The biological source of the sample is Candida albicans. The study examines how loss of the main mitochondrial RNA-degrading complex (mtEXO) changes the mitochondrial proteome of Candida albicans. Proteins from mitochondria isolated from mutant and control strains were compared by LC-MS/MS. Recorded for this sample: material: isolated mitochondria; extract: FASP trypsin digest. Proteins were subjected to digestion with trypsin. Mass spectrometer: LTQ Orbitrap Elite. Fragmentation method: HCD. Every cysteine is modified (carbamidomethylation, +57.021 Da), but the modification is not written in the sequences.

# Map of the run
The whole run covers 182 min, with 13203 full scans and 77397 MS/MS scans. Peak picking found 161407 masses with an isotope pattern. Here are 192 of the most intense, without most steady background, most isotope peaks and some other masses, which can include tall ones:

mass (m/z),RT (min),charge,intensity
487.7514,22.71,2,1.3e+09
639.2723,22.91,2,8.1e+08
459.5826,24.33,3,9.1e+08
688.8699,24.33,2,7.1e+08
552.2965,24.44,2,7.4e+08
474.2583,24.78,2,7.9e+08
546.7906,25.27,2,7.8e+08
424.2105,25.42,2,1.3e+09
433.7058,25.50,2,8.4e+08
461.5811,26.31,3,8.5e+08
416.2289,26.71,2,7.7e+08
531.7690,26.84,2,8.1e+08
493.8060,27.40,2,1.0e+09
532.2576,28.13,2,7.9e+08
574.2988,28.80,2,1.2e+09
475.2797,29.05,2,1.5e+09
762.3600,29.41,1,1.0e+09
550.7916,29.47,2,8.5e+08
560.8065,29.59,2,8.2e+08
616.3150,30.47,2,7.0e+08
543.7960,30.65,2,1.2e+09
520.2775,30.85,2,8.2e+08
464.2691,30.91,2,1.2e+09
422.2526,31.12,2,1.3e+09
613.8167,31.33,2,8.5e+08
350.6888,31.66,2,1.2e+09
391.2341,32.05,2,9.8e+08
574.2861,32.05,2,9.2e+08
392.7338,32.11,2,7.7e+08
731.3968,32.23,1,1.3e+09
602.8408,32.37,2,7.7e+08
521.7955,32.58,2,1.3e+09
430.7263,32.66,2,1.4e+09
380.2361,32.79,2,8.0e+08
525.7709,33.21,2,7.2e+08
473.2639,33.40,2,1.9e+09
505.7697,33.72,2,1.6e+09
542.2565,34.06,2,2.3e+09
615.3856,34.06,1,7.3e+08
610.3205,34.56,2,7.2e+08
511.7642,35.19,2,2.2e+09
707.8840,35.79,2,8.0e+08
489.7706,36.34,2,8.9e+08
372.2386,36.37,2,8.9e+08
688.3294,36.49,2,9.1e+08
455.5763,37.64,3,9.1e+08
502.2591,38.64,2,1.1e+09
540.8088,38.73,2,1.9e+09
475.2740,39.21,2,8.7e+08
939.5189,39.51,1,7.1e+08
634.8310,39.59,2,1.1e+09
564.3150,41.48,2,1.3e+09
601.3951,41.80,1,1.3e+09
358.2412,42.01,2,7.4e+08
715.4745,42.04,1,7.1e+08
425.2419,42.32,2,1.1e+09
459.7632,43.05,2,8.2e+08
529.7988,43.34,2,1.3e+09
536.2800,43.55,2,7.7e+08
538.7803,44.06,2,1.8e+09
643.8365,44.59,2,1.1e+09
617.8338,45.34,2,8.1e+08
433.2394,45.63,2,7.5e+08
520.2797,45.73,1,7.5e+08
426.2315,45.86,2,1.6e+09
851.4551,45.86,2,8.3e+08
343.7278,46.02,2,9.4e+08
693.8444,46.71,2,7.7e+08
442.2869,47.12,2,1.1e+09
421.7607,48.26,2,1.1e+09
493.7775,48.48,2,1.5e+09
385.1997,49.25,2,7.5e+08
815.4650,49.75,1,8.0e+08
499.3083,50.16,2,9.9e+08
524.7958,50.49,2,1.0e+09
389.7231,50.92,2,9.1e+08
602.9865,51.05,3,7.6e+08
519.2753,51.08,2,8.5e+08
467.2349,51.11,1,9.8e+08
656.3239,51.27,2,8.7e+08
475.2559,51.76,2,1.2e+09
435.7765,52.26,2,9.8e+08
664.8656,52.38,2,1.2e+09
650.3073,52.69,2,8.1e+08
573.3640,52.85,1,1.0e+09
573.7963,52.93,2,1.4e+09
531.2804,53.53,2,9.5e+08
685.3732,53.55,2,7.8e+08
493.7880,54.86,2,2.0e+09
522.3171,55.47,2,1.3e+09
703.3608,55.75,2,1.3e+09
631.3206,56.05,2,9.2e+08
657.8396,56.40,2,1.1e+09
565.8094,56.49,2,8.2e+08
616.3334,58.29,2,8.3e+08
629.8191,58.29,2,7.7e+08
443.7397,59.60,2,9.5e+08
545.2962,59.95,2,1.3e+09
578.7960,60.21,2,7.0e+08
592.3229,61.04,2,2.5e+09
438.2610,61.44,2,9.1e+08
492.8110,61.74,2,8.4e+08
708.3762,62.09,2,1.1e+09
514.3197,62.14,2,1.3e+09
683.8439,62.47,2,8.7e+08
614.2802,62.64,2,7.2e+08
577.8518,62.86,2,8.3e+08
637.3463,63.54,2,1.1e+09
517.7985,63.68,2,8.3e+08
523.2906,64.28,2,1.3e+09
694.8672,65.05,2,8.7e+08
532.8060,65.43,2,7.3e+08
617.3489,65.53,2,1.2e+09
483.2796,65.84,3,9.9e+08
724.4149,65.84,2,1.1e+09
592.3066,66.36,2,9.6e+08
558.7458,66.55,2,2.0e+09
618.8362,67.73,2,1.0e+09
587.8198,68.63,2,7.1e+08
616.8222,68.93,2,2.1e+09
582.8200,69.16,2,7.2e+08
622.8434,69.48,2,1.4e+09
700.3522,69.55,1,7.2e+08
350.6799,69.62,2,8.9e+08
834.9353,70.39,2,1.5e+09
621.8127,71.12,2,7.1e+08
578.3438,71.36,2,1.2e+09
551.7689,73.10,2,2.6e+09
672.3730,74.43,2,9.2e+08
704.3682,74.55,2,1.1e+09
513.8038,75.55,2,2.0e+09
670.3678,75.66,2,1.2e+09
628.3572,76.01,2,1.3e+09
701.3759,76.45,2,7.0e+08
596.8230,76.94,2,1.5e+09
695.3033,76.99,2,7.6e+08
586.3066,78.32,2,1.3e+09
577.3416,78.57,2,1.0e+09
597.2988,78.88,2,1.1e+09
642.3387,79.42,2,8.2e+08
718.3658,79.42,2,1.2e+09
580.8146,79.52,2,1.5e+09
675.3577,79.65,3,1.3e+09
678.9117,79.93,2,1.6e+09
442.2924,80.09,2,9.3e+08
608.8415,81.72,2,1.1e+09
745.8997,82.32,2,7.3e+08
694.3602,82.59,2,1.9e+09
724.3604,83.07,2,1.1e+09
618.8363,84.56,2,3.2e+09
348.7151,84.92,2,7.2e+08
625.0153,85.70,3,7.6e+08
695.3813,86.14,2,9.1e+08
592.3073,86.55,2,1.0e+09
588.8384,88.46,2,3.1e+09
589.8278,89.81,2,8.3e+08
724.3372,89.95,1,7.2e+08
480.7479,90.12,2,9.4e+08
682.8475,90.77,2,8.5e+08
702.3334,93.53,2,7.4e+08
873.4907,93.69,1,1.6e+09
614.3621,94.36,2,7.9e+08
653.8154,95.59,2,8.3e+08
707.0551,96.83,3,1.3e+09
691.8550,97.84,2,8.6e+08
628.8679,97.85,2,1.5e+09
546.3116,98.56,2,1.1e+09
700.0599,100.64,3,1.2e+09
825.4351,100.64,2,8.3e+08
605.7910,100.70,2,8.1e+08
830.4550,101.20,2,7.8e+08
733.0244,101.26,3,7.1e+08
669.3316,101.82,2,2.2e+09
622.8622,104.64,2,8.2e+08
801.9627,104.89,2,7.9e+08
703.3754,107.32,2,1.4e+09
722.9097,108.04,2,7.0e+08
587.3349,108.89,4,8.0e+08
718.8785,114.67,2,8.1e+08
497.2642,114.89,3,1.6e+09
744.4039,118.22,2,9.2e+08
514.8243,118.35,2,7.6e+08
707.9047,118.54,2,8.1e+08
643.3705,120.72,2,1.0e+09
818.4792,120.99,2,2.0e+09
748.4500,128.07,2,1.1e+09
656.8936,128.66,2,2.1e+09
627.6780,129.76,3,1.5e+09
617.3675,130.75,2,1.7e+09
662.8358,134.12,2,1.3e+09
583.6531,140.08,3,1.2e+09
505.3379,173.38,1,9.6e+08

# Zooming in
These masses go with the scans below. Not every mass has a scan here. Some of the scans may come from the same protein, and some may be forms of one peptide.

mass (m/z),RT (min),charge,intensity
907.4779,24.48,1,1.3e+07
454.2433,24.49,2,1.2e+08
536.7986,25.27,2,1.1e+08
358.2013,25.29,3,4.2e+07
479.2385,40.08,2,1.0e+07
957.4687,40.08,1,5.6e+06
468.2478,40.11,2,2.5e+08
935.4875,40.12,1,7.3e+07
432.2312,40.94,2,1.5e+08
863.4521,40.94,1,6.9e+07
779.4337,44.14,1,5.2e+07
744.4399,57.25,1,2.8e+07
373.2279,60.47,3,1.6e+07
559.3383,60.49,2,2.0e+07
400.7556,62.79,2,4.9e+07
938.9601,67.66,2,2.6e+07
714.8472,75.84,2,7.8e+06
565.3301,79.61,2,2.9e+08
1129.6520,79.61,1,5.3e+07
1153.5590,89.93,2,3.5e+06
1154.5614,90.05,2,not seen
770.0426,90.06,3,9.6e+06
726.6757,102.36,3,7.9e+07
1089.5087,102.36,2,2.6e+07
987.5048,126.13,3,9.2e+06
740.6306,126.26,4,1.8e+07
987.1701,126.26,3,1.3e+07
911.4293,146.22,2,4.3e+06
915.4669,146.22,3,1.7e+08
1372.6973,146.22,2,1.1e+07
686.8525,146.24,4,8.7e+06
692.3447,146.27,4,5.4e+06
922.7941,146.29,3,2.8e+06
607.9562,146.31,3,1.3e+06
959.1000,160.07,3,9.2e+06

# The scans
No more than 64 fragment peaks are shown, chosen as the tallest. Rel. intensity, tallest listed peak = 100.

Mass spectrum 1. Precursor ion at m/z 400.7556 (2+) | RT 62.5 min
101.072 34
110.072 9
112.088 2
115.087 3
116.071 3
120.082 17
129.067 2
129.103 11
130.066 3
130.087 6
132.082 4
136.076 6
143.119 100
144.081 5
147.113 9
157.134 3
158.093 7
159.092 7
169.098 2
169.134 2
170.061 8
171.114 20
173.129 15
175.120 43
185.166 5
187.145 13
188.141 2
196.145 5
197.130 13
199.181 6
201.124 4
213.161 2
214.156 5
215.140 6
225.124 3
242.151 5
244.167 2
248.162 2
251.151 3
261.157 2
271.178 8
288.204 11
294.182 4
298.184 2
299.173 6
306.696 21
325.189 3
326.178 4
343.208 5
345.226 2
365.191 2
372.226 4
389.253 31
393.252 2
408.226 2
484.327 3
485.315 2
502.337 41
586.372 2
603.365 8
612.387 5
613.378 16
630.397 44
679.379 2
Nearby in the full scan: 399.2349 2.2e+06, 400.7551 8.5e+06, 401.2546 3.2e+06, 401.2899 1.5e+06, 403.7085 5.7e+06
Fragment matches:
y1+ +R: 175.12
y2+ +I: 288.20
y3+ +T: 389.25
y4+ +L: 502.34
y5+ +Q: 630.40
b2+ +GL: 171.11
b3+ +Q: 299.17
y1-NH3+: 158.09
y3-NH3+: 372.23
y4-H2O+: 484.33
y4-NH3+: 485.32
y5-H2O+: 612.39
y5-H2O++: 306.70
a2+: 143.12
a3+: 271.18
internal LT-CO: 187.15
internal LT-H2O: 197.13
internal LQ-CO: 214.16
internal LT: 215.14
internal LQ: 242.15
imm. Q: 101.07
imm. R-NH3: 112.09
Possible identities:
  GLQLTIR (strong)
From: Thioredoxin peroxidase (PRX1, Q5A5A0)

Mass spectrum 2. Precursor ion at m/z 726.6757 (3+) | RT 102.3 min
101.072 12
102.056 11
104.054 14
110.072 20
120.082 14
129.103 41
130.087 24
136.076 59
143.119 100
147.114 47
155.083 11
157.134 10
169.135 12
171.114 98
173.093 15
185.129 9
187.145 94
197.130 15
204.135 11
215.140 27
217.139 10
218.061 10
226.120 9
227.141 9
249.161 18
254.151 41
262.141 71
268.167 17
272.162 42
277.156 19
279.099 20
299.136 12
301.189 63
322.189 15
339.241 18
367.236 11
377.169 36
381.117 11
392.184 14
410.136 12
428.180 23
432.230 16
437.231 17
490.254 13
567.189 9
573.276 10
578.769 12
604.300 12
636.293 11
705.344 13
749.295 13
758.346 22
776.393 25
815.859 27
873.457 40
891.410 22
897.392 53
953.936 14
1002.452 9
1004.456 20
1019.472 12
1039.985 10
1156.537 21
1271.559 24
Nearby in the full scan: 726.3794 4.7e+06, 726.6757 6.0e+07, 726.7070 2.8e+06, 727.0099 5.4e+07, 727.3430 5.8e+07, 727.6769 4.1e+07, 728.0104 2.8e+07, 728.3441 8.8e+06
Fragment matches:
y1+ +K: 147.11
y2+ +D: 262.14
y3+ +D: 377.17
y4+ +L: 490.25
y5+ +N: 604.30
y6+ +T: 705.34
y8+ +DA: 891.41
y9+ +Q: 1019.47
y10+ +H: 1156.54
y10++: 578.77
y11+ +D: 1271.56
y13++ +MI: 758.35
y14++ +D: 815.86
y15++ +Y: 897.39
y16++ +L: 953.94
y16+++: 636.29
y17++ +T: 1004.46
y18++ +A: 1039.99
b2+ +VA: 171.11
b3+ +T: 272.16
y1-H2O+: 129.10
y1-NH3+: 130.09
y9-NH3+: 1002.45
b3-H2O+: 254.15
b4-H2O+: 367.24
a2+: 143.12
internal AT-H2O: 155.08
internal AT: 173.09
internal TL-CO: 187.15
internal TL-H2O: 197.13
internal TL: 215.14
internal LY-CO: 249.16
internal LY: 277.16
internal YD: 279.10
internal LYD: 392.18
imm. Q: 101.07
imm. M: 104.05
imm. H: 110.07
imm. Y: 136.08
Possible identities:
  VATLYDMIDHQDATNLDDK (very strong)
From: Thioredoxin peroxidase (PRX1, Q5A5A0)

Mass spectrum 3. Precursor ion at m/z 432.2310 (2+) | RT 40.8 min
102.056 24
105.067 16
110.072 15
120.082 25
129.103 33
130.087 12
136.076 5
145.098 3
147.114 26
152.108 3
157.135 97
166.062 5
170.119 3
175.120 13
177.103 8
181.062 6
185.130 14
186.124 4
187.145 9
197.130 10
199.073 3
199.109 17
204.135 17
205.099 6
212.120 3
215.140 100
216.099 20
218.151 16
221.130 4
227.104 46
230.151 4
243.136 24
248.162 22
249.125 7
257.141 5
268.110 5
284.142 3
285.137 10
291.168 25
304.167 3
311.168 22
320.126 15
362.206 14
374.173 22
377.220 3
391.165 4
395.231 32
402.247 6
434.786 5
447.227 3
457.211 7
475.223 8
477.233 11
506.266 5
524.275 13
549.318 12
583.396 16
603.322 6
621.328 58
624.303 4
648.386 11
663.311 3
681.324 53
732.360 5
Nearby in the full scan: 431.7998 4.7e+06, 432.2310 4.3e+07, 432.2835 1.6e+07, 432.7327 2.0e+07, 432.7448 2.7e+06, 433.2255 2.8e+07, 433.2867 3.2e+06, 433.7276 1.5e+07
Fragment matches:
y1+ +K: 147.11
y2+ +T: 248.16
y3+ +F: 395.23
y4+ +E: 524.28
y5+ +P: 621.33
y5++: 311.17
b2+ +LE: 243.14
y1-H2O+: 129.10
y1-NH3+: 130.09
y2-H2O+: 230.15
y3-H2O+: 377.22
y4-H2O+: 506.27
y5-H2O+: 603.32
y6-H2O+: 732.36
a2+: 215.14
internal PEF: 374.17
internal PEFT: 475.22
imm. E: 102.06
imm. F: 120.08
Possible identities:
  LEPEFTK (very strong)
From: Thioredoxin peroxidase (PRX1, Q5A5A0)
Probable co-eluting peptide: AIGFDASGK/2 at m/z 433.23, with b2+ 185.13, y2+ 204.14, y3+ 291.17, y4+ 362.21, y5+ 477.23, y6+ 624.30, y7+ 681.32

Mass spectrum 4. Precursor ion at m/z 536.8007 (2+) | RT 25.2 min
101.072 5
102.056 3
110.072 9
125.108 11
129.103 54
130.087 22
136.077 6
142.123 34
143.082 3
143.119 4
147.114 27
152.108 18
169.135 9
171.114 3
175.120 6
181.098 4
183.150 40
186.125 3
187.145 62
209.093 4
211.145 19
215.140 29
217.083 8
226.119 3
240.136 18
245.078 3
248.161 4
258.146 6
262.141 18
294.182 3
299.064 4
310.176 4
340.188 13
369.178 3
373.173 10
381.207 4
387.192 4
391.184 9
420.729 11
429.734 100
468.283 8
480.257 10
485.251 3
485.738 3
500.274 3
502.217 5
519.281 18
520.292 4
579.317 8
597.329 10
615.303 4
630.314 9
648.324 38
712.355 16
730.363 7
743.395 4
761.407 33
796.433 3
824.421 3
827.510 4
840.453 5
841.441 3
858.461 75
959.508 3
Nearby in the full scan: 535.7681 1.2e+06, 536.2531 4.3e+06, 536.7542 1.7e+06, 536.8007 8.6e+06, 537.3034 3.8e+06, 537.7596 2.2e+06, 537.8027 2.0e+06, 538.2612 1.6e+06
Fragment matches:
y1+ +K: 147.11
y2+ +D: 262.14
y3+ +E: 391.18
y4+ +K: 519.28
y5+ +E: 648.32
y6+ +L: 761.41
y6++: 381.21
y7+ +P: 858.46
y7++: 429.73
y8+ +T: 959.51
y8++: 480.26
b2+ +LT: 215.14
y1-H2O+: 129.10
y1-NH3+: 130.09
y3-H2O+: 373.17
y5-H2O+: 630.31
y6-H2O+: 743.40
y7-H2O+: 840.45
y7-NH3+: 841.44
y7-H2O++: 420.73
b3-H2O+: 294.18
a2+: 187.15
internal PL-CO: 183.15
internal PL: 211.15
internal ED-CO: 217.08
internal EK-H2O: 240.14
internal ED: 245.08
internal EK: 258.15
internal PLE: 340.19
internal EKE-H2O: 369.18
internal EKE: 387.19
internal PLEK: 468.28
internal LEKE: 500.27
internal EKED: 502.22
internal PLEKE: 597.33
internal PLEKED: 712.36
imm. E: 102.06
Possible identities:
  LTPLEKEDK (very strong)
From: Thioredoxin peroxidase (PRX1, Q5A5A0)

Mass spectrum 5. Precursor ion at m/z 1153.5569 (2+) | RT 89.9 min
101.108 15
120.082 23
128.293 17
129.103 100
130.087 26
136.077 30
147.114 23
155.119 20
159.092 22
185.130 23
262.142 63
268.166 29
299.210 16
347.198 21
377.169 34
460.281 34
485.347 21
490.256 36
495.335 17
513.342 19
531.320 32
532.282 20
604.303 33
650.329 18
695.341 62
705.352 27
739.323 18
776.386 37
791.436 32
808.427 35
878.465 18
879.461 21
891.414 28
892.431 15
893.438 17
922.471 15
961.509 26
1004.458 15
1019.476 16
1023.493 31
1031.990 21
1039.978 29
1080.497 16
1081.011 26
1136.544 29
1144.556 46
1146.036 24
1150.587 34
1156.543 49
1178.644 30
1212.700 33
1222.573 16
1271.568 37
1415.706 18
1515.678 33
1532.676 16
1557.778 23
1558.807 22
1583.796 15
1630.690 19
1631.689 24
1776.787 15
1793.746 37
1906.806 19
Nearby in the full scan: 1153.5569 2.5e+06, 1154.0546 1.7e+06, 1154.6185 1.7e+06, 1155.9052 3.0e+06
Against scan 2, this peptide measures about 128.09 Da heavier. The peaks in common include scan 2's y5+, y6+, y8+, y9+, y10+, y11+, y17++ and y18++. Moved by the same mass: scan 2's b2+ to 299.21 (b3+ here).
Fragment matches:
y1+ +K: 147.11
y2+ +D: 262.14
y3+ +D: 377.17
y4+ +L: 490.26
y5+ +N: 604.30
y6+ +T: 705.35
y7+ +A: 776.39
y8+ +D: 891.41
y9+ +Q: 1019.48
y10+ +H: 1156.54
y11+ +D: 1271.57
y13+ +MI: 1515.68
y14+ +D: 1630.69
y17++ +TLY: 1004.46
y18++ +A: 1039.98
b3+ +KVA: 299.21
b5+ +TL: 513.34
b7+ +YD: 791.44
b8+ +M: 922.47
b10+ +ID: 1150.59
b12+ +HQ: 1415.71
b19++: 1080.50
y1-H2O+: 129.10
y1-NH3+: 130.09
y19-NH3++: 1081.01
b5-H2O+: 495.34
a1+: 101.11
a5+: 485.35
precursor-H2O++: 1144.56
imm. Y: 136.08
y14+ isotope: 1631.69
Possible identities:
  KVATLYDMIDHQDATNLDDK (very strong)
From: Thioredoxin peroxidase (PRX1, Q5A5A0)

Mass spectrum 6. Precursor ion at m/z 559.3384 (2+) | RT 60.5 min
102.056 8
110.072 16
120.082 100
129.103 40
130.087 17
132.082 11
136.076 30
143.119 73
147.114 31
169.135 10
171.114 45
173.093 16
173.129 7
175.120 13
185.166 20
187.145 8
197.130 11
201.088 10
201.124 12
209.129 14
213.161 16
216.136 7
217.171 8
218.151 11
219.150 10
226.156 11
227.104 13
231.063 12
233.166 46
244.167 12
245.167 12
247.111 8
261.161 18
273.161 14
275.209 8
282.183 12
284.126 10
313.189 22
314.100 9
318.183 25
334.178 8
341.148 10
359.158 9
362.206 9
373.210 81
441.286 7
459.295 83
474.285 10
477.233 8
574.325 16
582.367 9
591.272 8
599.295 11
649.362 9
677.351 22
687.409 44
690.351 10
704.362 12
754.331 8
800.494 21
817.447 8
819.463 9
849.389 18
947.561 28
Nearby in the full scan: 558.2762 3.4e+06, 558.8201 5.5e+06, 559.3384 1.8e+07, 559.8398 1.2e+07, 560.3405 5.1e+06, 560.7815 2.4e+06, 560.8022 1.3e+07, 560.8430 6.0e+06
Fragment matches:
y1+ +K: 147.11
y2+ +K: 275.21
y4+ +PS: 459.30
y5+ +D: 574.33
y6+ +I: 687.41
y7+ +I: 800.49
y8+ +F: 947.56
y8++: 474.29
b2+ +AV: 171.11
b3+ +F: 318.18
y1-H2O+: 129.10
y1-NH3+: 130.09
y4-H2O+: 441.29
a2+: 143.12
internal SK: 216.14
internal FI-CO: 233.17
internal FI: 261.16
internal PSK: 313.19
imm. F: 120.08
Possible identities:
  AVFIIDPSKK (very strong)
From: Thioredoxin peroxidase (PRX1, Q5A5A0)

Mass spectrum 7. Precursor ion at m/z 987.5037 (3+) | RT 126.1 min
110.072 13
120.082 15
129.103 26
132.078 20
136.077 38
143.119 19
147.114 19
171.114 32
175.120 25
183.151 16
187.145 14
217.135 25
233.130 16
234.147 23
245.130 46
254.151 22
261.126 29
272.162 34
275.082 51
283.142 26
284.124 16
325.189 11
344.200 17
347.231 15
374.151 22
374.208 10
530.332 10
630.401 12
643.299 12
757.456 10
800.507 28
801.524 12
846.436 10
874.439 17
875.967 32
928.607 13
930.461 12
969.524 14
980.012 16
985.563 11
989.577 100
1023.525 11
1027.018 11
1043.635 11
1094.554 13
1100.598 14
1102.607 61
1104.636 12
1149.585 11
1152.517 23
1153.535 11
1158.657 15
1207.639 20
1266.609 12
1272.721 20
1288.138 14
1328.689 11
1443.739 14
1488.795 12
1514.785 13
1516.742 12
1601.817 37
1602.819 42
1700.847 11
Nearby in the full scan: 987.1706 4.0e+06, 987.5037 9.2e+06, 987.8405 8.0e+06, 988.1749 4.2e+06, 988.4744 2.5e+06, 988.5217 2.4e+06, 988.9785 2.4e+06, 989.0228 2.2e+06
Fragment matches:
y1+ +R: 175.12
y5+: 630.40
y7+ +GL: 800.51
y8+ +K: 928.61
y9+ +D: 1043.64
y10+ +D: 1158.66
y17++: 969.52
y18++ +D: 1027.02
y22++: 1288.14
b2+ +VA: 171.11
b3+ +T: 272.16
b3-H2O+: 254.15
a2+: 143.12
imm. H: 110.07
imm. Y: 136.08
Possible identities:
  VATLYDMIDHQDATNLDDKGLQLTIR picked at isotope +1 (strong)
From: Thioredoxin peroxidase (PRX1, Q5A5A0)

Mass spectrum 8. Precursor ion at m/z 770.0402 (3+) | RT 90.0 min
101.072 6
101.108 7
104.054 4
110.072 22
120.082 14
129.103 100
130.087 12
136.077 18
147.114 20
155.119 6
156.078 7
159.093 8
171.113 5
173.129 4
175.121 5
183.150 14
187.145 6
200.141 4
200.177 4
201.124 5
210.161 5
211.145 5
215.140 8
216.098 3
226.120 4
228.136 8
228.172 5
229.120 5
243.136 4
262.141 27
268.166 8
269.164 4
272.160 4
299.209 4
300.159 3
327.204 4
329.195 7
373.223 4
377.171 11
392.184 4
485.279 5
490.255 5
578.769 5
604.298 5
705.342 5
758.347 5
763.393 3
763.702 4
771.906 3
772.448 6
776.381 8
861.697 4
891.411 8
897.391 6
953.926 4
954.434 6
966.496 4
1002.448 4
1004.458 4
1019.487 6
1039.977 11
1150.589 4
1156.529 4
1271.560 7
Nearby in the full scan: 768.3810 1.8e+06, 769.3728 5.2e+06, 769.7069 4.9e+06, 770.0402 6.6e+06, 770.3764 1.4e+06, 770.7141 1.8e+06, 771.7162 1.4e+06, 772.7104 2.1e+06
Fragment matches:
y1+ +K: 147.11
y2+ +D: 262.14
y3+ +D: 377.17
y4+ +L: 490.26
y5+ +N: 604.30
y6+ +T: 705.34
y7+ +A: 776.38
y8+ +D: 891.41
y10+ +HQ: 1156.53
y10++: 578.77
y11+ +D: 1271.56
y13++ +MI: 758.35
y15++ +YD: 897.39
y16++ +L: 953.93
y17++ +T: 1004.46
y18++ +A: 1039.98
b2+ +KV: 228.17
b3+ +A: 299.21
b10+: 1150.59
y1-H2O+: 129.10
y1-NH3+: 130.09
y9-NH3+: 1002.45
b2-H2O+: 210.16
b2-NH3+: 211.15
a1+: 101.11
a2+: 200.18
precursor-NH3+++: 763.70
internal VA: 171.11
internal TL-CO: 187.15
internal NL-CO: 200.14
internal ID-CO: 201.12
internal TL: 215.14
internal TN: 216.10
internal NL: 228.14
internal ID: 229.12
internal VAT: 272.16
internal LYD: 392.18
imm. Q: 101.07
imm. M: 104.05
imm. H: 110.07
imm. Y: 136.08
y16++ isotope: 954.43
Possible identities:
  KVATLYDMIDHQDATNLDDK picked at isotope +2 (very strong)
From: Thioredoxin peroxidase (PRX1, Q5A5A0)

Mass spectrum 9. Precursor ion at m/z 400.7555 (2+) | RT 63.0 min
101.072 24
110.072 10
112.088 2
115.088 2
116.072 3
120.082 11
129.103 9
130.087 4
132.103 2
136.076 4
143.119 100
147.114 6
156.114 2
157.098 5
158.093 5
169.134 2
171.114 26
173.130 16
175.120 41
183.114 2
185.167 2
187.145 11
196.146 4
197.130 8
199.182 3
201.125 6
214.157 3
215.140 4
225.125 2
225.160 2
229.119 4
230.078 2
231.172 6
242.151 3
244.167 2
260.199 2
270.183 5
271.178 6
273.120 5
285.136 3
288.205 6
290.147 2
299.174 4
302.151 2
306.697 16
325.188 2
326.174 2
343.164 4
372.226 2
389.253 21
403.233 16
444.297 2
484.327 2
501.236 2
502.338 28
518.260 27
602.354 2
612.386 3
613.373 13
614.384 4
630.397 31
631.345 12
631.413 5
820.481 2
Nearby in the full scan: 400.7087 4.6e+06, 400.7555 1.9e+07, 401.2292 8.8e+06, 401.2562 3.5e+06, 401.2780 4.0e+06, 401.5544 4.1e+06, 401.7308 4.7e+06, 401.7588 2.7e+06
The same precursor as scan 1. Recurring here: that scan's b2+, b3+, y1+, y2+, y3+, y4+ and y5+.
Fragment matches:
y1+ +R: 175.12
y2+ +I: 288.21
y3+ +T: 389.25
y4+ +L: 502.34
y5+ +Q: 630.40
b2+ +GL: 171.11
b3+ +Q: 299.17
y1-NH3+: 158.09
y3-NH3+: 372.23
y4-H2O+: 484.33
y5-H2O+: 612.39
y5-NH3+: 613.37
y5-H2O++: 306.70
a2+: 143.12
a3+: 271.18
internal LT-CO: 187.15
internal LT-H2O: 197.13
internal LQ-CO: 214.16
internal LT: 215.14
internal LQ: 242.15
imm. Q: 101.07
imm. R-NH3: 112.09
Possible identities:
  GLQLTIR (strong)
From: Thioredoxin peroxidase (PRX1, Q5A5A0)

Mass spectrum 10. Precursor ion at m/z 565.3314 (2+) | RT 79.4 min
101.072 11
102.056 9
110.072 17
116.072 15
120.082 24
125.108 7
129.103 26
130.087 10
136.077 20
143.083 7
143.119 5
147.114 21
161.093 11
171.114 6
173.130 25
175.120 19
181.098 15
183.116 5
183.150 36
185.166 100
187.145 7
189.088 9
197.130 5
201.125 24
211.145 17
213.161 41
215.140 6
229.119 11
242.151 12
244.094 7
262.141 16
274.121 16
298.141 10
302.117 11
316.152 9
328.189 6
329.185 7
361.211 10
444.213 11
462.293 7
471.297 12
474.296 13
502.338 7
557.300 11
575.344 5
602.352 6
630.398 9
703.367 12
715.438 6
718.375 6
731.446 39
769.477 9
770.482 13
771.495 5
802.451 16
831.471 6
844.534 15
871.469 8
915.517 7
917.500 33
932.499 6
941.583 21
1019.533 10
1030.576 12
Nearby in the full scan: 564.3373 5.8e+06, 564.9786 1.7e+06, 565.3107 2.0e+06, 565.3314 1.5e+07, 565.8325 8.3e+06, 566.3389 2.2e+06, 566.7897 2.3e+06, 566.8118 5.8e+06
Fragment matches:
y1+ +K: 147.11
y2+ +D: 262.14
y3+ +V: 361.21
y4+ +L: 474.30
y5+ +Q: 602.35
y6+ +L: 715.44
y8+ +DS: 917.50
y9+ +L: 1030.58
b2+ +VL: 213.16
b3+ +D: 328.19
y1-H2O+: 129.10
y1-NH3+: 130.09
a2+: 185.17
internal LDS-H2O: 298.14
internal LDS: 316.15
internal SLQ: 329.19
internal DSLQ: 444.21
imm. Q: 101.07
Possible identities:
  VLDSLQLVDK (very strong)
From: Thioredoxin peroxidase (PRX1, Q5A5A0)

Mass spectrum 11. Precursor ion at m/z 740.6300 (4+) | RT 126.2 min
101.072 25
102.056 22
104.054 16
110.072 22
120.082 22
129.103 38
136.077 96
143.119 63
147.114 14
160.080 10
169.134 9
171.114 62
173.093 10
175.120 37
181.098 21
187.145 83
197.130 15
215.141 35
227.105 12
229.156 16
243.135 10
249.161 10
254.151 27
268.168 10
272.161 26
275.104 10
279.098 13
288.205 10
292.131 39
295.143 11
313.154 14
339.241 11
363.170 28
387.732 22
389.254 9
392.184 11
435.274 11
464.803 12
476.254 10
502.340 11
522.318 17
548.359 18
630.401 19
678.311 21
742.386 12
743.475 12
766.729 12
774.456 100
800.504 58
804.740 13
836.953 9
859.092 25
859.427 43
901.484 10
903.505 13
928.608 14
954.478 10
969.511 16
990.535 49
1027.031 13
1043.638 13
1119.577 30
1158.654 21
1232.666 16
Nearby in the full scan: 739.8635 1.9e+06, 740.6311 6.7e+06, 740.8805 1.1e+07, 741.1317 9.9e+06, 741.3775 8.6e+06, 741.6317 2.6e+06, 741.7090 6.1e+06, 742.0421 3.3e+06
Against scan 2, this peptide measures about 781.49 Da heavier. The peaks in common include scan 2's b2+ and b3+. Moved by the same mass, divided by the ion's charge: scan 2's y1+ to 928.61 (y8+ here), y2+ to 1043.64 (y9+ here), y3+ to 1158.65 (y10+ here), y10++ to 969.51 (y17++ here).
Fragment matches:
y1+ +R: 175.12
y2+ +I: 288.21
y3+ +T: 389.25
y4+ +L: 502.34
y5+ +Q: 630.40
y6+ +L: 743.48
y7+ +G: 800.50
y8+ +K: 928.61
y8++: 464.80
y9+ +D: 1043.64
y9++: 522.32
y10+ +D: 1158.65
y15++: 836.95
y17++ +HQ: 969.51
y18++ +D: 1027.03
y21+++ +DMI: 804.74
y22+++ +Y: 859.09
b2+ +VA: 171.11
b3+ +T: 272.16
b3-H2O+: 254.15
a2+: 143.12
internal AT: 173.09
internal TL-CO: 187.15
internal TL-H2O: 197.13
internal TL: 215.14
internal YD: 279.10
internal LYD: 392.18
imm. Q: 101.07
imm. M: 104.05
imm. H: 110.07
imm. Y: 136.08
y22+++ isotope: 859.43
Possible identities:
  VATLYDMIDHQDATNLDDKGLQLTIR (very strong)
From: Thioredoxin peroxidase (PRX1, Q5A5A0)
Probable co-eluting peptide: YQALSDPSQLESEPELFIR/3 at m/z 741.38, with b2+ 292.13, b3+ 363.17, y3+ 435.27, b4+ 476.25, y4+ 548.36, b6+ 678.31, y6+ 774.46, y7+ 903.51, y8+ 990.54, y9+ 1119.58, y10+ 1232.67

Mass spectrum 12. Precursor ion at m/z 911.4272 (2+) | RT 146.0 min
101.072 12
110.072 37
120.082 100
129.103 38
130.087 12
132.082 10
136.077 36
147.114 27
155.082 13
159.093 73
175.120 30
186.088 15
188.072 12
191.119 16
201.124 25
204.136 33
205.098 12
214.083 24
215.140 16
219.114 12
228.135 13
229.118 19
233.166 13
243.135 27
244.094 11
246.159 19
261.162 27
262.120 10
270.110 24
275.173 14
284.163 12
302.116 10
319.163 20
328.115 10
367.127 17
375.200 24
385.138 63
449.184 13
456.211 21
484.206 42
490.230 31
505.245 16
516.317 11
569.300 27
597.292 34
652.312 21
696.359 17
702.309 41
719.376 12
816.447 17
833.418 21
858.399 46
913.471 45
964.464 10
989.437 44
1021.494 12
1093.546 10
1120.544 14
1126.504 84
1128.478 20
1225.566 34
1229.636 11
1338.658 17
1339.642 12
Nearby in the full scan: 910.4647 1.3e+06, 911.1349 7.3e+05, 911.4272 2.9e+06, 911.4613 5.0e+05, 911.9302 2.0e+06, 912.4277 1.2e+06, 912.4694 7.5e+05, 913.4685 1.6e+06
Fragment matches:
y1+ +R: 175.12
y2+ +A: 246.16
y3+ +E: 375.20
y4+ +D: 490.23
y6+ +PD: 702.31
y8+ +GV: 858.40
y9+ +M: 989.44
y10+ +H: 1126.50
y11+ +V: 1225.57
y12+ +L: 1338.66
y13++ +V: 719.38
b2+ +PG: 155.08
b3+ +D: 270.11
b4+ +D: 385.14
b5+ +V: 484.21
b6+ +L: 597.29
b7+ +V: 696.36
b8+ +H: 833.42
b9+ +M: 964.46
b10+ +G: 1021.49
b11+ +V: 1120.54
b4-H2O+: 367.13
a5+: 456.21
a6+: 569.30
internal PDD: 328.12
imm. H: 110.07
Possible identities:
  PGDDVLVHMGVPDDEAR (very strong)
From: Thioredoxin peroxidase (PRX1, Q5A5A0)

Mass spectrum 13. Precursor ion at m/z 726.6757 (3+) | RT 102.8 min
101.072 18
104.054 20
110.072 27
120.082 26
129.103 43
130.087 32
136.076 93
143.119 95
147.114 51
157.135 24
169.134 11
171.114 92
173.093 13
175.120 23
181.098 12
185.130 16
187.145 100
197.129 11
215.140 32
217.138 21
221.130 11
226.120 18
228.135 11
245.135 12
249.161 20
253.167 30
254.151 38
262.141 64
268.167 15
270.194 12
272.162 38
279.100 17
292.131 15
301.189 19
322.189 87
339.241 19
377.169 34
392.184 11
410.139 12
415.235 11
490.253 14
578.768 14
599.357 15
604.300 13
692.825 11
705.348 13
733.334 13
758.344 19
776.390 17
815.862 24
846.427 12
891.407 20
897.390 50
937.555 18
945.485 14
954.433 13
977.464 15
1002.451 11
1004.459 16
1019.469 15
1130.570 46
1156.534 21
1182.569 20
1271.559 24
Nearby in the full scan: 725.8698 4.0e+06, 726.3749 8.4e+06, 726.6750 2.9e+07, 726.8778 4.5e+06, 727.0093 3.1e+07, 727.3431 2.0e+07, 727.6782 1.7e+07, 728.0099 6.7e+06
Same precursor as scan 2. Shared peaks include that scan's y9+, y10+, y10++, y11+, y13++, y14++, y15++ and y17++.
Fragment matches:
y1+ +K: 147.11
y2+ +D: 262.14
y3+ +D: 377.17
y4+ +L: 490.25
y5+ +N: 604.30
y6+ +T: 705.35
y7+ +A: 776.39
y8+ +D: 891.41
y9+ +Q: 1019.47
y10+ +H: 1156.53
y10++: 578.77
y11+ +D: 1271.56
y12++ +I: 692.83
y13++ +M: 758.34
y14++ +D: 815.86
y15++ +Y: 897.39
y17++ +TL: 1004.46
b2+ +VA: 171.11
b3+ +T: 272.16
y1-H2O+: 129.10
y1-NH3+: 130.09
y9-NH3+: 1002.45
b3-H2O+: 254.15
a2+: 143.12
internal AT: 173.09
internal TL-CO: 187.15
internal TL-H2O: 197.13
internal TL: 215.14
internal MI-CO: 217.14
internal NL: 228.14
internal MI: 245.14
internal YD: 279.10
internal LYD: 392.18
internal YDM: 410.14
imm. Q: 101.07
imm. M: 104.05
imm. H: 110.07
imm. Y: 136.08
Possible identities:
  VATLYDMIDHQDATNLDDK (very strong)
From: Thioredoxin peroxidase (PRX1, Q5A5A0)

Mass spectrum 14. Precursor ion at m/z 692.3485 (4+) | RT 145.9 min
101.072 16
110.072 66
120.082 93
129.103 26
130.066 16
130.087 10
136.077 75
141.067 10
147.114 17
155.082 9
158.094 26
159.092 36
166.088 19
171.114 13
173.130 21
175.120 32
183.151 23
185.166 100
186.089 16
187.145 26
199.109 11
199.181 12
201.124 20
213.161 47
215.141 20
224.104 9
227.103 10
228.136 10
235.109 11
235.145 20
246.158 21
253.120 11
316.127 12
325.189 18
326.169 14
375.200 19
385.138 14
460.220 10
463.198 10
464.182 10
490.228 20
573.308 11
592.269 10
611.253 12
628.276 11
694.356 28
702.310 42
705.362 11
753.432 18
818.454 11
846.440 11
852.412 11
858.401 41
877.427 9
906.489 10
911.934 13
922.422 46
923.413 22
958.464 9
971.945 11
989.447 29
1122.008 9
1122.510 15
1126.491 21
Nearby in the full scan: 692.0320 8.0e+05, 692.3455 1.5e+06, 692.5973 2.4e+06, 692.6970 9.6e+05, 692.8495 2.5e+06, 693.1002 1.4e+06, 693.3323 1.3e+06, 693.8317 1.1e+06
Against scan 12, this peptide measures about 944.53 Da heavier. The peaks in common include scan 12's y1+, y2+, y3+, y4+, y6+, y8+, y9+ and y10+.
Fragment matches:
y1+ +R: 175.12
y2+ +A: 246.16
y3+ +E: 375.20
y4+ +D: 490.23
y6+ +PD: 702.31
y8+ +GV: 858.40
y9+ +M: 989.45
y10+ +H: 1126.49
y17++: 922.42
y18++ +V: 971.95
y20++ +NW: 1122.01
b2+ +VI: 213.16
y1-NH3+: 158.09
a2+: 185.17
internal PG: 155.08
internal TP-CO: 171.11
internal IT-CO: 187.15
internal TP: 199.11
internal IT: 215.14
internal IN: 228.14
internal PIN: 325.19
imm. H: 110.07
imm. W: 159.09
y20++ isotope: 1122.51
Possible identities:
  VITPINWVPGDDVLVHMGVPDDEAR and a sodium ion in place of a proton (+21.982 Da), position not fixed by the fragments (strong)
From: Thioredoxin peroxidase (PRX1, Q5A5A0)

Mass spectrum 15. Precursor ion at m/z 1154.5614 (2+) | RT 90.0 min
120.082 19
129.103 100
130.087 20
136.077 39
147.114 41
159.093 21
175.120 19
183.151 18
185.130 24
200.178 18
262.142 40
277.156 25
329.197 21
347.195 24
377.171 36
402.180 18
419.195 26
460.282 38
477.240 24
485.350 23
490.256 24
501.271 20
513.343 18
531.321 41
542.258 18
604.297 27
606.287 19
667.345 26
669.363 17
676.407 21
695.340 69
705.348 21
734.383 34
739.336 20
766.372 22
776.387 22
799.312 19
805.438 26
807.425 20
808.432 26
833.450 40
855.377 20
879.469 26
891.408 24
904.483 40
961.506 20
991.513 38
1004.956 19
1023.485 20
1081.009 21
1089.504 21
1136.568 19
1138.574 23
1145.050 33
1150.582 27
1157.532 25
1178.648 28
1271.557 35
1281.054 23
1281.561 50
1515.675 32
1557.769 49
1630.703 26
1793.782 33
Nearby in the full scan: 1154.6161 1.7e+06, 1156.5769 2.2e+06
Fragment matches:
y1+ +K: 147.11
y2+ +D: 262.14
y3+ +D: 377.17
y4+ +L: 490.26
y5+ +N: 604.30
y6+ +T: 705.35
y7+ +A: 776.39
y8+ +D: 891.41
y11+ +DHQ: 1271.56
y13+ +MI: 1515.68
y14+ +D: 1630.70
y15+ +Y: 1793.78
y19++: 1089.50
b5+: 513.34
b6+ +Y: 676.41
b10+: 1150.58
y1-H2O+: 129.10
y1-NH3+: 130.09
y19-NH3++: 1081.01
a2+: 200.18
a5+: 485.35
precursor-NH3++: 1145.05
imm. Y: 136.08
Possible identities:
  KVATLYDMIDHQDATNLDDK picked at isotope +2 (very strong)
From: Thioredoxin peroxidase (PRX1, Q5A5A0)

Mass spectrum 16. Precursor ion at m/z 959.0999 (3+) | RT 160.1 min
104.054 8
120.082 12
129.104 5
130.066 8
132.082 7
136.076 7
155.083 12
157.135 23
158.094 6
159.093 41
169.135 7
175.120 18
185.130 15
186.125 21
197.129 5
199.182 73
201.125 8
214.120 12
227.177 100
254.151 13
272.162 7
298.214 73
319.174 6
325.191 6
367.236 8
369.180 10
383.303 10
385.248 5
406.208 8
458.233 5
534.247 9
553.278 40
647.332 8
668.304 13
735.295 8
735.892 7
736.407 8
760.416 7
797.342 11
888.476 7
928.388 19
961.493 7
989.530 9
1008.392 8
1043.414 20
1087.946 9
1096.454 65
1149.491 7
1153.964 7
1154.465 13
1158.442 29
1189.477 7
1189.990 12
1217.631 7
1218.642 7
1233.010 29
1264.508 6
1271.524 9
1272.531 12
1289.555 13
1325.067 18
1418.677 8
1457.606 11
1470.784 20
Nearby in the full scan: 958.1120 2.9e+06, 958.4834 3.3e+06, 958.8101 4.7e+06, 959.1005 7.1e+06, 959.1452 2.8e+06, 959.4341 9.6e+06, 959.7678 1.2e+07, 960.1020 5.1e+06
Fragment matches:
y1+ +R: 175.12
y3+ +GS: 319.17
y4+ +S: 406.21
y5+ +F: 553.28
y6+ +D: 668.30
y7+ +E: 797.34
y8+ +M: 928.39
y9+ +D: 1043.41
y10+ +D: 1158.44
y11+ +I: 1271.52
y12+ +W: 1457.61
y19++: 1096.45
y20++ +D: 1153.96
y21++ +A: 1189.48
y22++ +S: 1233.01
y23++ +I: 1289.56
y24++ +A: 1325.07
b2+ +LL: 227.18
b3+ +A: 298.21
b14+: 1418.68
y1-NH3+: 158.09
y19-NH3++: 1087.95
a2+: 199.18
internal LA-CO: 157.14
internal PV-CO: 169.14
internal LA: 185.13
internal PV: 197.13
internal IS: 201.13
internal AIS-H2O: 254.15
internal AIS: 272.16
internal LAIS: 385.25
imm. M: 104.05
imm. F: 120.08
imm. W: 159.09
y20++ isotope: 1154.47
y11+ isotope: 1272.53
Possible identities:
  LLAISADPVEANSDWIDDMEDFSGSR with a sodium ion in place of a proton (+21.982 Da); the site is not settled (strong)
From: Thioredoxin peroxidase (PRX1, Q5A5A0)

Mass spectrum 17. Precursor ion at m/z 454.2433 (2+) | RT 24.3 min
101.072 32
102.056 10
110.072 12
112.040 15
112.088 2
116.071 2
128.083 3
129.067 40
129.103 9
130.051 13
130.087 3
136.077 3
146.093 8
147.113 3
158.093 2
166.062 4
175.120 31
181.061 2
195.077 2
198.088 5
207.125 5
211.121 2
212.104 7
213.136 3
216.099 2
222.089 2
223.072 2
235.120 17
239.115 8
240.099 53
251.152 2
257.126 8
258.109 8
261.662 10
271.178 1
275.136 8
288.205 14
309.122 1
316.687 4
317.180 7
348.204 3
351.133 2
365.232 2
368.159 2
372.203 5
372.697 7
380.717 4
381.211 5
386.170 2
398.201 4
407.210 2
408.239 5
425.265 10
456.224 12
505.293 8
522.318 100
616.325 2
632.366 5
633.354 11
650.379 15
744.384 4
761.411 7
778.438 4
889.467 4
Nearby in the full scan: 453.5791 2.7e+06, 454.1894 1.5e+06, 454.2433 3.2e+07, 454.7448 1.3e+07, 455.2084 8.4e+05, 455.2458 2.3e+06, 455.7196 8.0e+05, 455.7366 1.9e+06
Fragment matches:
y1+ +R: 175.12
y2+ +L: 288.21
y3+ +H: 425.27
y4+ +P: 522.32
y4++: 261.66
y5+ +Q: 650.38
y6+ +Q: 778.44
b1+ +[+42.0106]-S: 130.05
b2+ +Q: 258.11
b3+ +Q: 386.17
y1-NH3+: 158.09
y2-NH3+: 271.18
y3-NH3+: 408.24
y4-NH3+: 505.29
y5-NH3+: 633.35
y5-NH3++: 317.18
y6-NH3+: 761.41
y6-NH3++: 381.21
b2-H2O+: 240.10
b3-H2O+: 368.16
a1+: 102.06
internal PH-CO: 207.13
internal PH: 235.12
internal HL: 251.15
internal QQ: 257.13
internal PHL: 348.20
imm. Q: 101.07
imm. H: 110.07
imm. R-NH3: 112.09
Possible identities:
  [+42.0106]-SQQPHLR (very strong)
From: Thioredoxin peroxidase (PRX1, Q5A5A0)

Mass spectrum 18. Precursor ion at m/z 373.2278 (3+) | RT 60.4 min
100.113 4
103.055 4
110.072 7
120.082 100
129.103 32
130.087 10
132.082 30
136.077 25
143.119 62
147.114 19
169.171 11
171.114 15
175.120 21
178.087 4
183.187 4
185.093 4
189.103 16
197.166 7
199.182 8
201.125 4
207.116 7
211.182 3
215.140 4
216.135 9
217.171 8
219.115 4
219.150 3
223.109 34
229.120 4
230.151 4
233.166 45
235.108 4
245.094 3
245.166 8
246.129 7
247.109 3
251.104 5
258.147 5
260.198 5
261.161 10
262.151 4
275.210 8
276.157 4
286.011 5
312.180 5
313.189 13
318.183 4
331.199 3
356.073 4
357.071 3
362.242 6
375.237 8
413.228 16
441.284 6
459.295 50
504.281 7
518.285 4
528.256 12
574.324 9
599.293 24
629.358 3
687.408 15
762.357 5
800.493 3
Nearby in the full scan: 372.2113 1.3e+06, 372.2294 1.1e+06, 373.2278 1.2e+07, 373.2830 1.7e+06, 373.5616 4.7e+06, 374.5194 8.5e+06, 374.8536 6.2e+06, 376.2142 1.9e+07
Same neutral mass as scan 6, at another charge and at about the same time. Recurring here: scan 6's b2+, b3+, y1+, y2+, y4+, y5+, y6+ and y7+.
Fragment matches:
y1+ +K: 147.11
y2+ +K: 275.21
y3+ +S: 362.24
y4+ +P: 459.30
y4++: 230.15
y5+ +D: 574.32
y6+ +I: 687.41
y7+ +I: 800.49
b2+ +AV: 171.11
b3+ +F: 318.18
y1-H2O+: 129.10
y1-NH3+: 130.09
y4-H2O+: 441.28
a2+: 143.12
internal PSK: 313.19
imm. F: 120.08
Possible identities:
  AVFIIDPSKK (very strong)
From: Thioredoxin peroxidase (PRX1, Q5A5A0)

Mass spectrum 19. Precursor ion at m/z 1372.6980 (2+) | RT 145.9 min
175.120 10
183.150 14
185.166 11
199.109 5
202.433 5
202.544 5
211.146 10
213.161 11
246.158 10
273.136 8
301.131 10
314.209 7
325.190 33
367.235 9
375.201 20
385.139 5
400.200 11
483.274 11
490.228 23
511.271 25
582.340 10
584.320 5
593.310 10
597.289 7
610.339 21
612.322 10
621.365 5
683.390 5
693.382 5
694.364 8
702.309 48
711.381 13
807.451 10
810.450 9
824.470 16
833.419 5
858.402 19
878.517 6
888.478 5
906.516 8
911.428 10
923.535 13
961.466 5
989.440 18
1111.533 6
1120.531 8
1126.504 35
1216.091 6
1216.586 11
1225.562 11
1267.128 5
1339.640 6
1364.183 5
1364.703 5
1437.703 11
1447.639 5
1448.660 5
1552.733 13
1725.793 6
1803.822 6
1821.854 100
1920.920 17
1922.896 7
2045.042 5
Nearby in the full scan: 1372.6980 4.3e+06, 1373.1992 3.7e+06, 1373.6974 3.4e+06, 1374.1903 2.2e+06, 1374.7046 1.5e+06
Against scan 14, the neutral mass is about 21.98 Da lighter. Recurring here: that scan's y1+, y2+, y3+, y4+, y6+, y8+, y9+ and y10+. Shifted by that mass, divided by the ion's charge: scan 14's y17++ to 911.43.
Fragment matches:
y1+ +R: 175.12
y2+ +A: 246.16
y3+ +E: 375.20
y4+ +D: 490.23
y6+ +PD: 702.31
y8+ +GV: 858.40
y9+ +M: 989.44
y10+ +H: 1126.50
y11+ +V: 1225.56
y14+ +DVL: 1552.73
y17+ +PGD: 1821.85
y17++: 911.43
y18+ +V: 1920.92
y22++: 1216.09
b2+ +VI: 213.16
b3+ +T: 314.21
b7+: 824.47
b8+ +V: 923.54
y17-H2O+: 1803.82
b6-NH3+: 621.37
b7-NH3+: 807.45
b8-NH3+: 906.52
a2+: 185.17
precursor-NH3++: 1364.18
internal PI-CO: 183.15
internal TP: 199.11
internal PI: 211.15
internal NW-CO: 273.14
internal NW: 301.13
internal PIN: 325.19
internal PGDD: 385.14
internal NWV: 400.20
internal PINW: 511.27
internal PGDDVL: 597.29
internal PINWV: 610.34
y22++ isotope: 1216.59
Possible identities:
  VITPINWVPGDDVLVHMGVPDDEAR (very strong)
From: Thioredoxin peroxidase (PRX1, Q5A5A0)

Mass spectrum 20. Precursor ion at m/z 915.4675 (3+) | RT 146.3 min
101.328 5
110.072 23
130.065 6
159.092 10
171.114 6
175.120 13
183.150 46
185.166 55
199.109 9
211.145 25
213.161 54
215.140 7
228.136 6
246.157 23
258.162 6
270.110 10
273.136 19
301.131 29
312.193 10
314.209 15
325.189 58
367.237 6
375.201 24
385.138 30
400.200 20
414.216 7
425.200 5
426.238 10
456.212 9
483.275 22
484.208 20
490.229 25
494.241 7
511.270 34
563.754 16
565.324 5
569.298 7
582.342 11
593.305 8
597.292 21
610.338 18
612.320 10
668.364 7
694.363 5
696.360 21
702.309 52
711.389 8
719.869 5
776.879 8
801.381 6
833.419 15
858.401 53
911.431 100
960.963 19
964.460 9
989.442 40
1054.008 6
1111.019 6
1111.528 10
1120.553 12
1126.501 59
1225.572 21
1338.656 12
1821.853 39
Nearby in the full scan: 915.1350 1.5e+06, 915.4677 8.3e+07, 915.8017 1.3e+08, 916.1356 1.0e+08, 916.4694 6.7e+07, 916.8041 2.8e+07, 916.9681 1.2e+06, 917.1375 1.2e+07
The same neutral mass as scan 19, at another charge and at about the same time. The peaks in common include that scan's y4+, y6+, y8+, y9+, y10+, y11+, y17+ and y17++.
Fragment matches:
y1+ +R: 175.12
y2+ +A: 246.16
y3+ +E: 375.20
y4+ +D: 490.23
y6+ +PD: 702.31
y7+ +V: 801.38
y8+ +G: 858.40
y9+ +M: 989.44
y10+ +H: 1126.50
y10++: 563.75
y11+ +V: 1225.57
y12+ +L: 1338.66
y14++ +DV: 776.88
y17+ +PGD: 1821.85
y17++: 911.43
y18++ +V: 960.96
y19++ +W: 1054.01
y20++ +N: 1111.02
b2+ +VI: 213.16
b3+ +T: 314.21
a2+: 185.17
internal TP-CO: 171.11
internal PI-CO: 183.15
internal TP: 199.11
internal PI: 211.15
internal IT: 215.14
internal IN: 228.14
internal PGD: 270.11
internal NW-CO: 273.14
internal NW: 301.13
internal ITP: 312.19
internal PIN: 325.19
internal PGDD: 385.14
internal NWV: 400.20
internal INW: 414.22
internal VHMG: 425.20
internal TPIN: 426.24
internal PGDDV: 484.21
internal PINW: 511.27
internal PGDDVL: 597.29
internal PINWV: 610.34
imm. H: 110.07
imm. W: 159.09
y20++ isotope: 1111.53
Possible identities:
  VITPINWVPGDDVLVHMGVPDDEAR (very strong)
From: Thioredoxin peroxidase (PRX1, Q5A5A0)

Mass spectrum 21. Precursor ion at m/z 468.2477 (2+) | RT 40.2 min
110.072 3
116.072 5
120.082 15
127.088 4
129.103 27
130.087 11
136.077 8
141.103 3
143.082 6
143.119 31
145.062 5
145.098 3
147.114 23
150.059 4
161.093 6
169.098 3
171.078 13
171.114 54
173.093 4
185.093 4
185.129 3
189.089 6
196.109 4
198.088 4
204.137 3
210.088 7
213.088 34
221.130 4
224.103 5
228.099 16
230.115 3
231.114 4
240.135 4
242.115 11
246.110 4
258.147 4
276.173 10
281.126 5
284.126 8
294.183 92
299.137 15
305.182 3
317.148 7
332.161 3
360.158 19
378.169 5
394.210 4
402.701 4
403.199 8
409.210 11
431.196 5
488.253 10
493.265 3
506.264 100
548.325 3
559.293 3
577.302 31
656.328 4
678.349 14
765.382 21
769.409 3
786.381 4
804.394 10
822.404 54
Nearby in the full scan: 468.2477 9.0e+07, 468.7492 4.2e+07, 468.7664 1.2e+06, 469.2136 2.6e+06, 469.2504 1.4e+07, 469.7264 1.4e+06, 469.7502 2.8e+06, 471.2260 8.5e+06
Fragment matches:
y1+ +K: 147.11
y2+ +F: 294.18
y3+ +D: 409.21
y4+ +P: 506.26
y5+ +A: 577.30
y6+ +T: 678.35
y7+ +S: 765.38
y8+ +G: 822.40
b2+ +LG: 171.11
b3+ +S: 258.15
y1-H2O+: 129.10
y1-NH3+: 130.09
y2-H2O+: 276.17
y4-H2O+: 488.25
y5-H2O+: 559.29
y8-H2O+: 804.39
y8-H2O++: 402.70
b3-H2O+: 240.14
a2+: 143.12
internal AP-CO: 141.10
internal GS: 145.06
internal TA-CO: 145.10
internal ST-CO: 161.09
internal AP: 169.10
internal ST-H2O: 171.08
internal TA: 173.09
internal PD-CO: 185.09
internal ST: 189.09
internal PD: 213.09
internal GST-H2O: 228.10
internal GST: 246.11
internal APD: 284.13
internal GSTA: 317.15
internal PDF: 360.16
internal APDF: 431.20
imm. F: 120.08
Possible identities:
  LGSTAPDFK (very strong)
From: Thioredoxin peroxidase (PRX1, Q5A5A0)

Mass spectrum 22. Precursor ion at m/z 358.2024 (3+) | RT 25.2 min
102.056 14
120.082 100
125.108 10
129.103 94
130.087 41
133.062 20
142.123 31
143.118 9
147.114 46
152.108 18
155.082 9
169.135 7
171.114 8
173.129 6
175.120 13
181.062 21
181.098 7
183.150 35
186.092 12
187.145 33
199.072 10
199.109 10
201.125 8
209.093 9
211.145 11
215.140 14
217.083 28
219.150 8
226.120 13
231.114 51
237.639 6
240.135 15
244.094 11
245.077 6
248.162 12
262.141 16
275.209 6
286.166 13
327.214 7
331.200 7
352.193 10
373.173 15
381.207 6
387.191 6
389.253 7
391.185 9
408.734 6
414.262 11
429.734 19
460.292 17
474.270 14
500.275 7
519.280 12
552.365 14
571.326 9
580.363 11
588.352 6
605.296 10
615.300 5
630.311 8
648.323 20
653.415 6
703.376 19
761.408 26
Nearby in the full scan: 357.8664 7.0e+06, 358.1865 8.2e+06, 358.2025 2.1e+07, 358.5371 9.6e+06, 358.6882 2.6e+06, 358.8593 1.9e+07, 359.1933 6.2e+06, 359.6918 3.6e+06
The same neutral mass as scan 4, in a different charge state and at about the same time. The peaks in common include that scan's y1+, y2+, y3+, y4+, y5+, y6+, y6++ and y7++.
Fragment matches:
y1+ +K: 147.11
y2+ +D: 262.14
y3+ +E: 391.19
y4+ +K: 519.28
y5+ +E: 648.32
y6+ +L: 761.41
y6++: 381.21
y7++ +P: 429.73
b2+ +LT: 215.14
y1-H2O+: 129.10
y1-NH3+: 130.09
y3-H2O+: 373.17
y5-H2O+: 630.31
a2+: 187.15
internal EKE: 387.19
internal LEKE: 500.28
imm. E: 102.06
Possible identities:
  LTPLEKEDK (very strong)
From: Thioredoxin peroxidase (PRX1, Q5A5A0)

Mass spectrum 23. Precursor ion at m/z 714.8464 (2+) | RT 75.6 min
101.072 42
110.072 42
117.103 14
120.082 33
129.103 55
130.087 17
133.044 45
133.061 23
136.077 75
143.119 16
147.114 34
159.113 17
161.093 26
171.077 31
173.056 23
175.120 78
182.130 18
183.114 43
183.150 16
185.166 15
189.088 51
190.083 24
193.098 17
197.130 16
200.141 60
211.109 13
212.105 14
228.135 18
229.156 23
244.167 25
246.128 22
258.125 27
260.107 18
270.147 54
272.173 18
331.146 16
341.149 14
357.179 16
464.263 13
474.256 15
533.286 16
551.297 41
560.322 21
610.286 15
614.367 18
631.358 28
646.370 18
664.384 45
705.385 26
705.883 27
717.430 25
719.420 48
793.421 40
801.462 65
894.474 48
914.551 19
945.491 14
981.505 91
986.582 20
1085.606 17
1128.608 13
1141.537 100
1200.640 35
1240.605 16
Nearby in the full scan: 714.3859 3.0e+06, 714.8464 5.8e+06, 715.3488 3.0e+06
Fragment matches:
y1+ +R: 175.12
y4+ +AFA: 464.26
y5+ +S: 551.30
y6+ +L: 664.38
y7+ +E: 793.42
y8+ +T: 894.47
y9+ +S: 981.51
y10+ +C: 1141.54
y11+ +V: 1240.61
b2+ +TS: 189.09
y5-H2O+: 533.29
y6-H2O+: 646.37
b2-H2O+: 171.08
b3-H2O+: 270.15
a2+: 161.09
imm. F: 120.08
imm. C(cam): 133.04
Possible identities:
  TSVCSTELSAFAR (very strong)
From: Thioredoxin peroxidase (PRX1, Q5A5A0)

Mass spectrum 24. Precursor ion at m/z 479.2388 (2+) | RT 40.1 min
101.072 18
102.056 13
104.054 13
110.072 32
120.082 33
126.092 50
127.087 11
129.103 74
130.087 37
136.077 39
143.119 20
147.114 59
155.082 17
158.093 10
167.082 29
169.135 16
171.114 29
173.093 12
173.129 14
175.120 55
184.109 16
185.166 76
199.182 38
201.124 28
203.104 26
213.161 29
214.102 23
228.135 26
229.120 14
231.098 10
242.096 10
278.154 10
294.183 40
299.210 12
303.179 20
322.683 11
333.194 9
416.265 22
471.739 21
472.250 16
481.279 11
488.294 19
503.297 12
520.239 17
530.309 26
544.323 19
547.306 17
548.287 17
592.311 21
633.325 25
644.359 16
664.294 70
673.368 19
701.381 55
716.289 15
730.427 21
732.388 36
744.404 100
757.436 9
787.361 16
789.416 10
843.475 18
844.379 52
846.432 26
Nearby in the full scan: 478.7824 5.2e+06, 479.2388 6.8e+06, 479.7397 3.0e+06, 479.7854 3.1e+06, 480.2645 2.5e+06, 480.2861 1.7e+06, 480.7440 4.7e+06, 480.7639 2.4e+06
Compared with scan 21, this peptide measures about 21.98 Da heavier. The peaks in common include that scan's b2+, y1+ and y2+. Moved by the same mass: that scan's y7+ to 787.36, y8+ to 844.38.
Fragment matches:
y1+ +K: 147.11
y2+ +F: 294.18
y7+: 787.36
y8+ +G: 844.38
b2+ +LG: 171.11
b7+: 664.29
y1-H2O+: 129.10
y1-NH3+: 130.09
a2+: 143.12
imm. F: 120.08
Possible identities:
  LGSTAPDFK + a sodium ion in place of a proton (+21.982 Da) (site open) (strong)
From: Thioredoxin peroxidase (PRX1, Q5A5A0)

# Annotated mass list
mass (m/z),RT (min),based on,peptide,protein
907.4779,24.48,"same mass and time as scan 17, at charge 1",[+42.0106]-SQQPHLR,PRX1
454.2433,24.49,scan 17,[+42.0106]-SQQPHLR,PRX1
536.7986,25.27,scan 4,LTPLEKEDK,PRX1
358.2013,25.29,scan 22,LTPLEKEDK,PRX1
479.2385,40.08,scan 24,LGSTAPDFK + a sodium ion in place of a proton (+21.982 Da) (site open),PRX1
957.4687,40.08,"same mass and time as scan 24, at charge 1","LGSTAPDFK, carrying a sodium ion in place of a proton (+21.982 Da) at an undetermined site",PRX1
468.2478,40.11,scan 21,LGSTAPDFK,PRX1
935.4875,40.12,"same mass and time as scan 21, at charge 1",LGSTAPDFK,PRX1
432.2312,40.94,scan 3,LEPEFTK,PRX1
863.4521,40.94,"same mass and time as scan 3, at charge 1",LEPEFTK,PRX1
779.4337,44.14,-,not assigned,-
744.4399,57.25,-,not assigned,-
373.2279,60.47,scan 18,AVFIIDPSKK,PRX1
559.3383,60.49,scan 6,AVFIIDPSKK,PRX1
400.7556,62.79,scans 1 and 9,GLQLTIR,PRX1
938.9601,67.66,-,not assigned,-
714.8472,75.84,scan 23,TSVCSTELSAFAR,PRX1
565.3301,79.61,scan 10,VLDSLQLVDK,PRX1
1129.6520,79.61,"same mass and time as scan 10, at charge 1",VLDSLQLVDK,PRX1
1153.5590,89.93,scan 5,KVATLYDMIDHQDATNLDDK,PRX1
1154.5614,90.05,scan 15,KVATLYDMIDHQDATNLDDK picked at isotope +2,PRX1
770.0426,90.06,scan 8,KVATLYDMIDHQDATNLDDK picked at isotope +2,PRX1
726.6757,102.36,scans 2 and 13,VATLYDMIDHQDATNLDDK,PRX1
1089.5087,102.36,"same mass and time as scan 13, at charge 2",VATLYDMIDHQDATNLDDK,PRX1
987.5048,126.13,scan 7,VATLYDMIDHQDATNLDDKGLQLTIR picked at isotope +1,PRX1
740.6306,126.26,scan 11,VATLYDMIDHQDATNLDDKGLQLTIR,PRX1
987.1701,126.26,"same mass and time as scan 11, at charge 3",VATLYDMIDHQDATNLDDKGLQLTIR,PRX1
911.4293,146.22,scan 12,PGDDVLVHMGVPDDEAR,PRX1
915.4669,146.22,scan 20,VITPINWVPGDDVLVHMGVPDDEAR,PRX1
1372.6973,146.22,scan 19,VITPINWVPGDDVLVHMGVPDDEAR,PRX1
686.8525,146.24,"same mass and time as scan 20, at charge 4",VITPINWVPGDDVLVHMGVPDDEAR,PRX1
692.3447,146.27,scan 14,VITPINWVPGDDVLVHMGVPDDEAR + a sodium ion in place of a proton (+21.982 Da) (site open),PRX1
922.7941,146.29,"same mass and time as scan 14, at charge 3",VITPINWVPGDDVLVHMGVPDDEAR + a sodium ion in place of a proton (+21.982 Da) (site open),PRX1
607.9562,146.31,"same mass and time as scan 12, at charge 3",PGDDVLVHMGVPDDEAR,PRX1
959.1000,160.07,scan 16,"LLAISADPVEANSDWIDDMEDFSGSR and a sodium ion in place of a proton (+21.982 Da), position not fixed by the fragments",PRX1

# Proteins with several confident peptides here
- Scans 1, 2, 3, 4, 5, 6, 7, 8, 9, 10, 11, 12, 13, 14, 15, 16, 17, 18, 19, 20, 21, 22, 23 and 24: 14 peptides of Thioredoxin peroxidase (PRX1, Q5A5A0). These scans cover residues 22-37, 66-85, 90-115, 127-163, 184-193, 196-220 and 235-243 of its 243 residues.